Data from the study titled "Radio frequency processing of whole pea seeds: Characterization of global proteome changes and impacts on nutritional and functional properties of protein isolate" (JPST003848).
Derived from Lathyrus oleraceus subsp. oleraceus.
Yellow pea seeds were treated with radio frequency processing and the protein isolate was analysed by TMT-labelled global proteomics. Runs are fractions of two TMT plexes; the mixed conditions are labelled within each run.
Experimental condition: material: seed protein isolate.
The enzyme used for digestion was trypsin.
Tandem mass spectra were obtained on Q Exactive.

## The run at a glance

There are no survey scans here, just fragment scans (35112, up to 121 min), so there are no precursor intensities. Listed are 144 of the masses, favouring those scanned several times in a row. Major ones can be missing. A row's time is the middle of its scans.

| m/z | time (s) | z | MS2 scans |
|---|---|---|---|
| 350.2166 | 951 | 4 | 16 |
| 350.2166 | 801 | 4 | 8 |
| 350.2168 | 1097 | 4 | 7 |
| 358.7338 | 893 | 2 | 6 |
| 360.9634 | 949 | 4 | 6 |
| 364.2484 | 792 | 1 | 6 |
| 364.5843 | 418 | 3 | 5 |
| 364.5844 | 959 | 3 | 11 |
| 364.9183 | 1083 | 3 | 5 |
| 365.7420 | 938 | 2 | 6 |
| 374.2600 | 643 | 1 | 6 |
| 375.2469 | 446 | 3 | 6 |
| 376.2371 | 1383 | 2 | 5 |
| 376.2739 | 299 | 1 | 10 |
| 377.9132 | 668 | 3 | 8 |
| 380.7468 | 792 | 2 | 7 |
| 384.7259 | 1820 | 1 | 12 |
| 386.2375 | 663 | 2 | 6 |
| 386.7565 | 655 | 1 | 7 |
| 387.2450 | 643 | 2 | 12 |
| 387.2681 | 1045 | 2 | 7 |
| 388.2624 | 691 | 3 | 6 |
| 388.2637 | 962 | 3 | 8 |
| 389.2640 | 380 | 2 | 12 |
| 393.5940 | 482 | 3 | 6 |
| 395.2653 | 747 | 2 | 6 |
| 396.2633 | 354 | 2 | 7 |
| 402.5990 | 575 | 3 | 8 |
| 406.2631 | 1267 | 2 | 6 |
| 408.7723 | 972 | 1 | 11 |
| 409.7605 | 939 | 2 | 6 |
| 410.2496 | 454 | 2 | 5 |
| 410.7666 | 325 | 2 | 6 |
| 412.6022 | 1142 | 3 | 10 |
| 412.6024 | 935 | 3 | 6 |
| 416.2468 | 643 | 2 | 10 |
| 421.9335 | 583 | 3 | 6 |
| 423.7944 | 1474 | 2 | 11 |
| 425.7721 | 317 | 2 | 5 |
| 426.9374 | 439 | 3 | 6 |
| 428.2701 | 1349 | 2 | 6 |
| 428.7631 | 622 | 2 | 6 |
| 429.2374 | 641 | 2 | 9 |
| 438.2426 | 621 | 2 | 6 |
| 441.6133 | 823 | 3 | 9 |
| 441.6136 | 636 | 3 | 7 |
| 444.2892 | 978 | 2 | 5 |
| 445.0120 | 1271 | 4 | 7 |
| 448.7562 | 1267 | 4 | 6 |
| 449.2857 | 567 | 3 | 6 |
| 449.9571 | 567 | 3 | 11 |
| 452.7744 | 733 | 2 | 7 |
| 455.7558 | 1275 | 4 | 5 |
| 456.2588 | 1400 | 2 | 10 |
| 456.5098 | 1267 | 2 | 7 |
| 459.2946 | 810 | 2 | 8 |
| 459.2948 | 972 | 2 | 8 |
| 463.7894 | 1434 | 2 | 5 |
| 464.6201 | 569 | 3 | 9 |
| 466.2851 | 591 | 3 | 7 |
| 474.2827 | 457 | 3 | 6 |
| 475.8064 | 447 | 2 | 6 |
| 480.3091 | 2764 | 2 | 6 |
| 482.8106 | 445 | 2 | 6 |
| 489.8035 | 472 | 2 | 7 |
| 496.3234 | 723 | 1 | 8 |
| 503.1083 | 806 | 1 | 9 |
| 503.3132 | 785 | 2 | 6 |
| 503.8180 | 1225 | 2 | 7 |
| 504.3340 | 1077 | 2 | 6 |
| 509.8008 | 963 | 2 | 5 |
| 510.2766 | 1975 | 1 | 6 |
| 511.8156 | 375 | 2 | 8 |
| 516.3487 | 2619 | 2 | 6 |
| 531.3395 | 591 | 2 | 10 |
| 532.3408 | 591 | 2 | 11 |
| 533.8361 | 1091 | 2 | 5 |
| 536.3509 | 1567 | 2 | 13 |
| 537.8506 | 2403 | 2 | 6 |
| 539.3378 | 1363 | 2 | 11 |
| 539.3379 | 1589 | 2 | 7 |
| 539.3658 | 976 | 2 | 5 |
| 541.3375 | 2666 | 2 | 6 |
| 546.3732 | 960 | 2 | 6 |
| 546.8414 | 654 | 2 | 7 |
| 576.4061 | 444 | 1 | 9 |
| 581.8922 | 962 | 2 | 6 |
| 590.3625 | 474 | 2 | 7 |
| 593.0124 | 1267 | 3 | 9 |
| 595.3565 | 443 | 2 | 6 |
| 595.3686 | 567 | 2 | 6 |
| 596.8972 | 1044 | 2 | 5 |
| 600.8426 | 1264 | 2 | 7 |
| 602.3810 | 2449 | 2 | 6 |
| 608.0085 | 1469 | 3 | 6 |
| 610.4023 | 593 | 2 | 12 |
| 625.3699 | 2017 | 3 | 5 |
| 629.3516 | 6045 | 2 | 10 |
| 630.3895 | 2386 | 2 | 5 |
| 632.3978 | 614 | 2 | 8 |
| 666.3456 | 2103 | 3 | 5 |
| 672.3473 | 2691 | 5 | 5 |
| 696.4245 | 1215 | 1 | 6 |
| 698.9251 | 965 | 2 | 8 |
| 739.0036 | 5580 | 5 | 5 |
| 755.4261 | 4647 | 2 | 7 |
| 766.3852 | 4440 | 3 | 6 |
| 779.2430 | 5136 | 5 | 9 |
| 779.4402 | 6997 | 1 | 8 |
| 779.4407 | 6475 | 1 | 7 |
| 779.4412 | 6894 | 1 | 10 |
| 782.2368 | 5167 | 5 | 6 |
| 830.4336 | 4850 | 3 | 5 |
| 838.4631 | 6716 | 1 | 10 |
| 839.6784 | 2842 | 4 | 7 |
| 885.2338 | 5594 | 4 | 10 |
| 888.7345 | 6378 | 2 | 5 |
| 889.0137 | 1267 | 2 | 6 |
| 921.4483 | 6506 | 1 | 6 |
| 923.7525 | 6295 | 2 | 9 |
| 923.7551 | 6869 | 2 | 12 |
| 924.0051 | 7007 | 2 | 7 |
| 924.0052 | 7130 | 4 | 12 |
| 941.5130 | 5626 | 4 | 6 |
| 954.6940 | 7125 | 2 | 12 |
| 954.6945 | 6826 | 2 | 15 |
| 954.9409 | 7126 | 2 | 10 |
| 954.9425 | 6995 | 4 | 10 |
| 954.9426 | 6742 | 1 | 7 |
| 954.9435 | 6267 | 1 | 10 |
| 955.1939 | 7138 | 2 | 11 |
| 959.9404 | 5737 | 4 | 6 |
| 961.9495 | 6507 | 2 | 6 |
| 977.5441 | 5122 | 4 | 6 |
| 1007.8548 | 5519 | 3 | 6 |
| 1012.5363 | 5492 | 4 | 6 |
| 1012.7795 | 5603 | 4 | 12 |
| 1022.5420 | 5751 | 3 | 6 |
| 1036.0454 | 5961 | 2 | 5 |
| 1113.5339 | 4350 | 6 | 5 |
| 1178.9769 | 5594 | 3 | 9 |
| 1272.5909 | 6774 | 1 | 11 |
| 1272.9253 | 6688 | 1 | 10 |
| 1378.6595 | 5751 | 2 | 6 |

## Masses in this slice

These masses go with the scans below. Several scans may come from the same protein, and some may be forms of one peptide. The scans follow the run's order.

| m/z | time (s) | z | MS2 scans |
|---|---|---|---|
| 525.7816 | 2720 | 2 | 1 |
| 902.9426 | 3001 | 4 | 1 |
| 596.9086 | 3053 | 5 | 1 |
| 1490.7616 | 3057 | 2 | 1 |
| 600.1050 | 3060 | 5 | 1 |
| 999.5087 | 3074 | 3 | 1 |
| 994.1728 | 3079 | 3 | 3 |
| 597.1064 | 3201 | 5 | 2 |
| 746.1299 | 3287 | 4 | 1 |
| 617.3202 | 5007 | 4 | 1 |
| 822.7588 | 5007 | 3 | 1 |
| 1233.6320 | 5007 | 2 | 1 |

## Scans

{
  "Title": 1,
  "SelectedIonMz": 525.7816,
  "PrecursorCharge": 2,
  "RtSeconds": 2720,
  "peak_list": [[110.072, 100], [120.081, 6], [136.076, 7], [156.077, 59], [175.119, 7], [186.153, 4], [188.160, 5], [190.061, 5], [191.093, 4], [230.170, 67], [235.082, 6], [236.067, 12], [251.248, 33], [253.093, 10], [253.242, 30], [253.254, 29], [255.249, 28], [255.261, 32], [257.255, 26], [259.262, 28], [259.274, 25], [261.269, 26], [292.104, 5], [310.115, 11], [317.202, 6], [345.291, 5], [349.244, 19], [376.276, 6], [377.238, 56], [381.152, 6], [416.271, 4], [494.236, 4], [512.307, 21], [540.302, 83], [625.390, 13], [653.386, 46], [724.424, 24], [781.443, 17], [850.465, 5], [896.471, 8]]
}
Fragment matches: y1 +H at 156.077 | b1 +(tmt)-F at 377.238 | b2 +Y at 540.302 | b3 +L at 653.386 | b4 +A at 724.424 | b5 +G at 781.443 | y2-NH3 at 253.093 | y3-NH3 at 310.115 | y4-NH3 at 381.152 | y5-NH3 at 494.236 | a1 at 349.244 | a2 at 512.307 | a3 at 625.390 | immonium H at 110.072 | immonium F at 120.081 | immonium Y at 136.076 | intact tag at 230.170
Candidates, best first:
1. (tmt)-FYLAGNH, probability 99%

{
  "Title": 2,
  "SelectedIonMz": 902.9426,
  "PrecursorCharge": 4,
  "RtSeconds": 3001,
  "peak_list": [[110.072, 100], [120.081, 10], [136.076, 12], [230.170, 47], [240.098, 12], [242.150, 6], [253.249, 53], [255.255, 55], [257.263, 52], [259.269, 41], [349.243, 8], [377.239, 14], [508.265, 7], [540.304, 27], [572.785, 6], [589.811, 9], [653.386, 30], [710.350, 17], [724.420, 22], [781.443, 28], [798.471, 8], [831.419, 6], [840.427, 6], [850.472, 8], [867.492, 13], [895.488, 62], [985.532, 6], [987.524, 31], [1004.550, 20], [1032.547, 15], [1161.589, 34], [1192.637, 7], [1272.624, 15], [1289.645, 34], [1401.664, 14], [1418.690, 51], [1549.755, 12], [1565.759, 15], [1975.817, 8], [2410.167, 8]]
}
Against scan 1, this peptide measures about 2558.19 Da heavier. The peaks in common include that scan's b1, b2, b3, b4 and b5.
Fragment matches: b1 +(tmt)-F at 377.239 | b2 +Y at 540.304 | b3 +L at 653.386 | b4 +A at 724.420 | b5 +G at 781.443 | b6 +N at 895.488 | b7 +H at 1032.547 | b8 +E at 1161.589 | b9 +Q at 1289.645 | b10 +E at 1418.690 | b11 +F at 1565.759 | b7-NH3(2+) at 508.265 | b8-NH3(2+) at 572.785 | b9-NH3 at 1272.624 | b10-NH3 at 1401.664 | b12-NH3(2+) at 831.419 | a1 at 349.243 | a6 at 867.492 | a7 at 1004.550 | int LQ at 242.150 | immonium H at 110.072 | immonium F at 120.081 | immonium Y at 136.076 | intact tag at 230.170
Candidates, best first:
1. (tmt)-FYLAGNHEQEFLQYQHQQGGK(tmt)QEQEN, probability 90%

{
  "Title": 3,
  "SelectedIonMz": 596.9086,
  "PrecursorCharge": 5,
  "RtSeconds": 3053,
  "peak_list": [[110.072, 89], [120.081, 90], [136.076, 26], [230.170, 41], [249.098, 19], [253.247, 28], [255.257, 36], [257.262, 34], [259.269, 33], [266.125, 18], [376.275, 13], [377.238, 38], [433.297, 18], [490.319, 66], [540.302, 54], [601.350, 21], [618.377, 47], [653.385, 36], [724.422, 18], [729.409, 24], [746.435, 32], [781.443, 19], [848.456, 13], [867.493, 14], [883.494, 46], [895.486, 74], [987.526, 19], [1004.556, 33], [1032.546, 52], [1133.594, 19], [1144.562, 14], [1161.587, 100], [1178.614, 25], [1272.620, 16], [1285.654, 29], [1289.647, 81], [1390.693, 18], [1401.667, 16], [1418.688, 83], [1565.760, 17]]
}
Compared with scan 2, this peptide measures about 628.23 Da lighter. Recurring here: scan 2's b4, b5, b6, b7, b8, b9, b10 and b11.
Fragment matches: y1 +K(tmt) at 376.275 | y2 +G at 433.297 | y3 +G at 490.319 | y4 +Q at 618.377 | y5 +Q at 746.435 | y6 +H at 883.494 | b1 +(tmt)-F at 377.238 | b2 +Y at 540.302 | b3 +L at 653.385 | b4 +A at 724.422 | b5 +G at 781.443 | b6 +N at 895.486 | b7 +H at 1032.546 | b8 +E at 1161.587 | b9 +Q at 1289.647 | b10 +E at 1418.688 | b11 +F at 1565.760 | y4-NH3 at 601.350 | y5-NH3 at 729.409 | y9-NH3 at 1285.654 | b8-NH3 at 1144.562 | b9-NH3 at 1272.620 | b10-NH3 at 1401.667 | a6 at 867.493 | a7 at 1004.556 | a8 at 1133.594 | a10 at 1390.693 | int QH at 266.125 | immonium H at 110.072 | immonium F at 120.081 | immonium Y at 136.076 | intact tag at 230.170
Candidates, best first:
1. (tmt)-FYLAGNHEQEFLQYQHQQGGK(tmt), probability 99%

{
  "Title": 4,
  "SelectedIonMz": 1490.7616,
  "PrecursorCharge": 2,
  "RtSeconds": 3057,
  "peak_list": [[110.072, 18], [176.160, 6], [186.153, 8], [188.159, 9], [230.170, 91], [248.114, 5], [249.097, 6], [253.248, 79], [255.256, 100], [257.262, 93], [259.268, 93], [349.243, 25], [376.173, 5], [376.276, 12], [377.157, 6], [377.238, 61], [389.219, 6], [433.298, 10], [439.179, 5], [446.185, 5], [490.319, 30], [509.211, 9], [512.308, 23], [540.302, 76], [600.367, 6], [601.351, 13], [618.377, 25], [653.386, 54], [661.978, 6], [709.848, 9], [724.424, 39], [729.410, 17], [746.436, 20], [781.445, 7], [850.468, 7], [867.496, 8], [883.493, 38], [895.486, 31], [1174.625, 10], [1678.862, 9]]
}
The same neutral mass as scan 3, at another charge and at about the same time. The peaks in common include scan 3's b5, b6, y1, y2, y3, y4, y5 and y6.
Fragment matches: y1 +K(tmt) at 376.276 | y2 +G at 433.298 | y3 +G at 490.319 | y4 +Q at 618.377 | y5 +Q at 746.436 | y6 +H at 883.493 | y8 +YQ at 1174.625 | b1 +(tmt)-F at 377.238 | b2 +Y at 540.302 | b3 +L at 653.386 | b4 +A at 724.424 | b5 +G at 781.445 | b6 +N at 895.486 | b10(2+) at 709.848 | y4-H2O at 600.367 | y4-NH3 at 601.351 | y5-NH3 at 729.410 | a1 at 349.243 | a2 at 512.308 | a6 at 867.496 | int FLQ at 389.219 | int NHEQ at 509.211 | immonium H at 110.072 | intact tag at 230.170
Candidates, best first:
1. (tmt)-FYLAGNHEQEFLQYQHQQGGK(tmt), probability 99%

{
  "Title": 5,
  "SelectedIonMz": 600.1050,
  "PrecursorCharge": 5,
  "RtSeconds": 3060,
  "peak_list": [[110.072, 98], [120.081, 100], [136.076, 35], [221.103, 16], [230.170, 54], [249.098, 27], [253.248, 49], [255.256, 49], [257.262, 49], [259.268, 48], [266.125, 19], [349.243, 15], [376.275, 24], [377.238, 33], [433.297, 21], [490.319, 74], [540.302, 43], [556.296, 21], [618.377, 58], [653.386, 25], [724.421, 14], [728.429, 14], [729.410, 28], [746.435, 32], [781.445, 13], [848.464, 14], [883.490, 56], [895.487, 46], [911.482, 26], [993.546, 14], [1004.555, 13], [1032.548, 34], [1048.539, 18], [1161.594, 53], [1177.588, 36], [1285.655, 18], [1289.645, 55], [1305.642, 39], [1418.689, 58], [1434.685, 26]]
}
Against scan 4, this peptide measures about 15.98 Da heavier. Recurring here: scan 4's b5, b6, y1, y2, y3, y4, y5 and y6.
Fragment matches: y1 +K(tmt) at 376.275 | y2 +G at 433.297 | y3 +G at 490.319 | y4 +Q at 618.377 | y5 +Q at 746.435 | y6 +H at 883.490 | b1 +(tmt)-F at 377.238 | b2 +Y at 540.302 | b3 +L at 653.386 | b4 +A at 724.421 | b5 +G at 781.445 | b6 +N at 895.487 | b7 +H(ox) at 1048.539 | b8 +E at 1177.588 | b9 +Q at 1305.642 | b10 +E at 1434.685 | y5-NH3 at 729.410 | y9-NH3 at 1285.655 | a1 at 349.243 | int QH at 266.125 | immonium H at 110.072 | immonium F at 120.081 | immonium Y at 136.076 | intact tag at 230.170
Candidates, best first:
1. (tmt)-FYLAGNH(ox)EQEFLQYQHQQGGK(tmt), probability 65%

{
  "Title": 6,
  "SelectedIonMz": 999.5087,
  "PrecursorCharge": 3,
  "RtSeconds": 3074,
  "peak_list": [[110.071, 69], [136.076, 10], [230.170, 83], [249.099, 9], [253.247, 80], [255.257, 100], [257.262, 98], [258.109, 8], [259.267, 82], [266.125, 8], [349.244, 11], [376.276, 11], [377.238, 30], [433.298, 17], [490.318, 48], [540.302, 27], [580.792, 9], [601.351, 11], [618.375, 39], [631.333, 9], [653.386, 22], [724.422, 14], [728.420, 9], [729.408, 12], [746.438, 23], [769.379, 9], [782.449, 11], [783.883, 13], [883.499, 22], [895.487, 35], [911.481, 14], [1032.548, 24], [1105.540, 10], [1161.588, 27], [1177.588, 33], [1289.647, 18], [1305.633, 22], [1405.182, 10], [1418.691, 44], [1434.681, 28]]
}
Fragment matches: nothing assigned
Candidates, best first: no reliable match

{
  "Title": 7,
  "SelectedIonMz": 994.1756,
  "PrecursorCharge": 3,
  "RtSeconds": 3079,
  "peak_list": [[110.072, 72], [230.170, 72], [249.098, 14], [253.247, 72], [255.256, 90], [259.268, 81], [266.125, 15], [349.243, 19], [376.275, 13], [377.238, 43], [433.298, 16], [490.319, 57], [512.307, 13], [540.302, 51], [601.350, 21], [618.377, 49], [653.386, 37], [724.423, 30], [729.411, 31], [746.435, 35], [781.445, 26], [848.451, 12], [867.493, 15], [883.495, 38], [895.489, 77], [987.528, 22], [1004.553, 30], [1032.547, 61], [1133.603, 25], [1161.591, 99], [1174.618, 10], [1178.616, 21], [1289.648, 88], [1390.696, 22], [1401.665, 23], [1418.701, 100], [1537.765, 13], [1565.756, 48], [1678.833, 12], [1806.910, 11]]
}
The same neutral mass as scan 3, at another charge and at about the same time. Recurring here: that scan's b10, b11, y1, y2, y3, y4, y5 and y6.
Fragment matches: y1 +K(tmt) at 376.275 | y2 +G at 433.298 | y3 +G at 490.319 | y4 +Q at 618.377 | y5 +Q at 746.435 | y6 +H at 883.495 | y8 +YQ at 1174.618 | b1 +(tmt)-F at 377.238 | b2 +Y at 540.302 | b3 +L at 653.386 | b4 +A at 724.423 | b5 +G at 781.445 | b6 +N at 895.489 | b7 +H at 1032.547 | b8 +E at 1161.591 | b9 +Q at 1289.648 | b10 +E at 1418.701 | b11 +F at 1565.756 | b12 +L at 1678.833 | b13 +Q at 1806.910 | y4-NH3 at 601.350 | y5-NH3 at 729.411 | b10-NH3 at 1401.665 | a1 at 349.243 | a2 at 512.307 | a6 at 867.493 | a7 at 1004.553 | a10 at 1390.696 | a11 at 1537.765 | int QH at 266.125 | immonium H at 110.072 | intact tag at 230.170
Candidates, best first:
1. (tmt)-FYLAGNHEQEFLQYQHQQGGK(tmt), probability 99%

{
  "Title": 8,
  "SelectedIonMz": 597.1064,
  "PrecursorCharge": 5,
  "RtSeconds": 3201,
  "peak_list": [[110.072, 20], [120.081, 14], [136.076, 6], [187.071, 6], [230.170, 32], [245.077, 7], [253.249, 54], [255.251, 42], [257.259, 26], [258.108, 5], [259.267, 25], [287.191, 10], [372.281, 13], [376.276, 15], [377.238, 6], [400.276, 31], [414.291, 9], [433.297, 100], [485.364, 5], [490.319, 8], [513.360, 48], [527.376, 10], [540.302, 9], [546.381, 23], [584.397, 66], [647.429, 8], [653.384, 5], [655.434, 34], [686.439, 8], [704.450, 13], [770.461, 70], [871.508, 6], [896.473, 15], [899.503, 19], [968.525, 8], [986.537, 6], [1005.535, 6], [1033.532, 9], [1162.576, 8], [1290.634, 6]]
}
Compared with scan 4, this peptide measures about 0.99 Da heavier. Shared peaks include that scan's b1, b2, b3, y1, y2 and y3. Moved by the same mass: scan 4's b6 to 896.473.
Fragment matches: y1 +K(tmt) at 376.276 | y2 +G at 433.297 | y3 +G at 490.319 | b1 +(tmt)-F at 377.238 | b2 +Y at 540.302 | b3 +L at 653.384 | b6 +AGN(deam) at 896.473 | b7 +H at 1033.532 | b8 +E at 1162.576 | b9 +Q at 1290.634 | a7 at 1005.535 | immonium H at 110.072 | immonium F at 120.081 | immonium Y at 136.076 | intact tag at 230.170
Candidates, best first:
1. (tmt)-FYLAGN(deam)HEQEFLQYQHQQGGK(tmt), probability 95%

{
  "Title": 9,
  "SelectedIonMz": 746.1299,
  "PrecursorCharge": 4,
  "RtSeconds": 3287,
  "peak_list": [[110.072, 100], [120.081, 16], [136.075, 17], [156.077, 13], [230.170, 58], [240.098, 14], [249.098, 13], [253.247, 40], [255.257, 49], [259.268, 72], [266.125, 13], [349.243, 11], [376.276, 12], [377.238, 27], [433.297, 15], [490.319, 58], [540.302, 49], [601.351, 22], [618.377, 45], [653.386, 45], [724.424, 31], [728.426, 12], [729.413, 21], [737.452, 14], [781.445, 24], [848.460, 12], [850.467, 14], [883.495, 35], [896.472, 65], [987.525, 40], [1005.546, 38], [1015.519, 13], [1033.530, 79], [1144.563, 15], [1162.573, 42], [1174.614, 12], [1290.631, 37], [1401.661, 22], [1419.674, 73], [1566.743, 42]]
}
The same neutral mass as scan 8, in a different charge state. Recurring here: that scan's b3, b6, b7, b8, b9, y1, y2 and y3.
Fragment matches: y1 +K(tmt) at 376.276 | y2 +G at 433.297 | y3 +G at 490.319 | y4 +Q at 618.377 | y6 +HQ at 883.495 | y8 +YQ at 1174.614 | b1 +(tmt)-F at 377.238 | b2 +Y at 540.302 | b3 +L at 653.386 | b4 +A at 724.424 | b5 +G at 781.445 | b6 +N(deam) at 896.472 | b7 +H at 1033.530 | b8 +E at 1162.573 | b9 +Q at 1290.631 | b10 +E at 1419.674 | b11 +F at 1566.743 | y4-NH3 at 601.351 | y5-NH3 at 729.413 | b7-H2O at 1015.519 | b8-H2O at 1144.563 | b10-H2O at 1401.661 | a1 at 349.243 | int QH at 266.125 | immonium H at 110.072 | immonium F at 120.081 | immonium Y at 136.075 | intact tag at 230.170
Candidates, best first:
1. (tmt)-FYLAGN(deam)HEQEFLQYQHQQGGK(tmt), probability 99%

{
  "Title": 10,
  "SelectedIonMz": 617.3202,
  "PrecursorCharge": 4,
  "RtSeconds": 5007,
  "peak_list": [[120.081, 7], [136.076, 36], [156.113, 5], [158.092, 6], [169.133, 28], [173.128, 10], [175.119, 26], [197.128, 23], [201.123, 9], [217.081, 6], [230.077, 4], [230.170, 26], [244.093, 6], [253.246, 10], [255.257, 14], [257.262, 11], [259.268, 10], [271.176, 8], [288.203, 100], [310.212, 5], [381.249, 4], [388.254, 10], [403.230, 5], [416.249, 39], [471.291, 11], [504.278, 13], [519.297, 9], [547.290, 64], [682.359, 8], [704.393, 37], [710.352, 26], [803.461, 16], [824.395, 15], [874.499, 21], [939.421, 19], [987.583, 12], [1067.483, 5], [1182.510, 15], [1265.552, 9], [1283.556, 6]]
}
Fragment matches: y1 +R at 175.119 | y2 +I at 288.203 | y3 +D at 403.230 | y4 +T at 504.278 | y6 +SL at 704.393 | y7 +V at 803.461 | y8 +A at 874.499 | y9 +I at 987.583 | b1 +(tmt)-W at 416.249 | b2 +M at 547.290 | b3 +Y at 710.352 | b4 +N at 824.395 | b5 +D at 939.421 | b6 +Q at 1067.483 | b7 +D at 1182.510 | b8 +T at 1283.556 | y1-NH3 at 158.092 | y2-NH3 at 271.176 | b8-H2O at 1265.552 | a1 at 388.254 | a2 at 519.297 | a3 at 682.359 | int PV-CO at 169.133 | int SL-CO at 173.128 | int PV at 197.128 | int SL at 201.123 | int DT at 217.081 | int ND at 230.077 | int DQ at 244.093 | int PVI at 310.212 | int PVIA at 381.249 | immonium Y at 136.076 | intact tag at 230.170
Candidates, best first:
1. (tmt)-WMYNDQDTPVIAVSLTDIR, probability 99%

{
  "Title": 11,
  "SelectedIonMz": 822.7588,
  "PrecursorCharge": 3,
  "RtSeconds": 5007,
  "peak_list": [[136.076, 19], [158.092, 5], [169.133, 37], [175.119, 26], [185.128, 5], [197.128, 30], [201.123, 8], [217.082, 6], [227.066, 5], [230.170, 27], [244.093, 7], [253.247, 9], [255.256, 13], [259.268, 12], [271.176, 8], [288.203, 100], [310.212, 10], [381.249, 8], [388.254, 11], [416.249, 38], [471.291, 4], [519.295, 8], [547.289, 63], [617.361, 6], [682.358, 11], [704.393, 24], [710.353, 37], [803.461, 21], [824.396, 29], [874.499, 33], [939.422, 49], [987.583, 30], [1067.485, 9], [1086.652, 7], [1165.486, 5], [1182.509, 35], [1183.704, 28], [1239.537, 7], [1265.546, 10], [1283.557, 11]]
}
Same neutral mass as scan 10, at another charge and at about the same time. Shared peaks include scan 10's b7, b8, y1, y2, y6, y7, y8 and y9.
Fragment matches: y1 +R at 175.119 | y2 +I at 288.203 | y5 +LTD at 617.361 | y6 +S at 704.393 | y7 +V at 803.461 | y8 +A at 874.499 | y9 +I at 987.583 | y10 +V at 1086.652 | y11 +P at 1183.704 | b1 +(tmt)-W at 416.249 | b2 +M at 547.289 | b3 +Y at 710.353 | b4 +N at 824.396 | b5 +D at 939.422 | b6 +Q at 1067.485 | b7 +D at 1182.509 | b8 +T at 1283.557 | y1-NH3 at 158.092 | y2-NH3 at 271.176 | b7-NH3 at 1165.486 | b8-H2O at 1265.546 | a1 at 388.254 | a2 at 519.295 | a3 at 682.358 | int PV-CO at 169.133 | int IA at 185.128 | int PV at 197.128 | int SL at 201.123 | int DT at 217.082 | int DQ at 244.093 | int PVI at 310.212 | int PVIA at 381.249 | immonium Y at 136.076 | intact tag at 230.170
Candidates, best first:
1. (tmt)-WMYNDQDTPVIAVSLTDIR, probability 99%

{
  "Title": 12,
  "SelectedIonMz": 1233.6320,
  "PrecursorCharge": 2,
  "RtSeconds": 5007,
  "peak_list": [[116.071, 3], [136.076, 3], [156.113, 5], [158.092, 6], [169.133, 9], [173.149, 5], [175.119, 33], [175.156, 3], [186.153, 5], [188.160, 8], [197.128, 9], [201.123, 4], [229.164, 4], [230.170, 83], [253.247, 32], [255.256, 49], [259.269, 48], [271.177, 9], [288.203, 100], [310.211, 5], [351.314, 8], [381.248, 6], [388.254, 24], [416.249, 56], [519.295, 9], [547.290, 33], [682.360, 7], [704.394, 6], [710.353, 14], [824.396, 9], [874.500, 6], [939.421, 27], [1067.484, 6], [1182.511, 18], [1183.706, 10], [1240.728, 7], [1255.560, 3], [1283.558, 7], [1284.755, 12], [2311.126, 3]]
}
The same neutral mass as scan 10, in a different charge state and at about the same time. Recurring here: scan 10's b5, b6, b7, b8, y1, y2, y6 and y8.
Fragment matches: y1 +R at 175.119 | y2 +I at 288.203 | y6 at 704.394 | y8 +AV at 874.500 | y11 +PVI at 1183.706 | y12 +T at 1284.755 | b1 +(tmt)-W at 416.249 | b2 +M at 547.290 | b3 +Y at 710.353 | b4 +N at 824.396 | b5 +D at 939.421 | b6 +Q at 1067.484 | b7 +D at 1182.511 | b8 +T at 1283.558 | y1-NH3 at 158.092 | y2-NH3 at 271.177 | a1 at 388.254 | a2 at 519.295 | a3 at 682.360 | a8 at 1255.560 | int PV-CO at 169.133 | int PV at 197.128 | int SL at 201.123 | int PVI at 310.211 | int PVIA at 381.248 | immonium Y at 136.076 | intact tag at 230.170
Candidates, best first:
1. (tmt)-WMYNDQDTPVIAVSLTDIR, probability 99%

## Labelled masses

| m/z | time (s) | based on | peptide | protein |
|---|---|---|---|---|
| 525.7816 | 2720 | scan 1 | (tmt)-FYLAGNH | LEGA (or a close relative) |
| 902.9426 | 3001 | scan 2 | (tmt)-FYLAGNHEQEFLQYQHQQGGK(tmt)QEQEN | LEGA |
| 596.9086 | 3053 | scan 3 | (tmt)-FYLAGNHEQEFLQYQHQQGGK(tmt) | LEGA |
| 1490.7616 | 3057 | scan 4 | (tmt)-FYLAGNHEQEFLQYQHQQGGK(tmt) | LEGA |
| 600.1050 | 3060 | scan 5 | (tmt)-FYLAGNH(ox)EQEFLQYQHQQGGK(tmt) (uncertain) | LEGA, if the peptide is right |
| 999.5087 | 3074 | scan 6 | not assigned | - |
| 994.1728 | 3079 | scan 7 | (tmt)-FYLAGNHEQEFLQYQHQQGGK(tmt) | LEGA |
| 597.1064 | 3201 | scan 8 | (tmt)-FYLAGN(deam)HEQEFLQYQHQQGGK(tmt) | LEGA |
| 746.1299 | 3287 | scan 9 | (tmt)-FYLAGN(deam)HEQEFLQYQHQQGGK(tmt) | LEGA |
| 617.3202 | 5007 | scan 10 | (tmt)-WMYNDQDTPVIAVSLTDIR | LEGA (or a close relative) |
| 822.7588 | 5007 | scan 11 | (tmt)-WMYNDQDTPVIAVSLTDIR | LEGA (or a close relative) |
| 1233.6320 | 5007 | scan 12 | (tmt)-WMYNDQDTPVIAVSLTDIR | LEGA (or a close relative) |

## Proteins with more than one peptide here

- Scans 1, 2, 3, 4, 7, 8, 9, 10, 11 and 12: 4 peptides of Legumin A (LEGA, P02857). These scans cover residues 150-168 and 181-206 of its 517 residues. 2 of the peptides could also come from a close relative. Scan 5 may belong here too.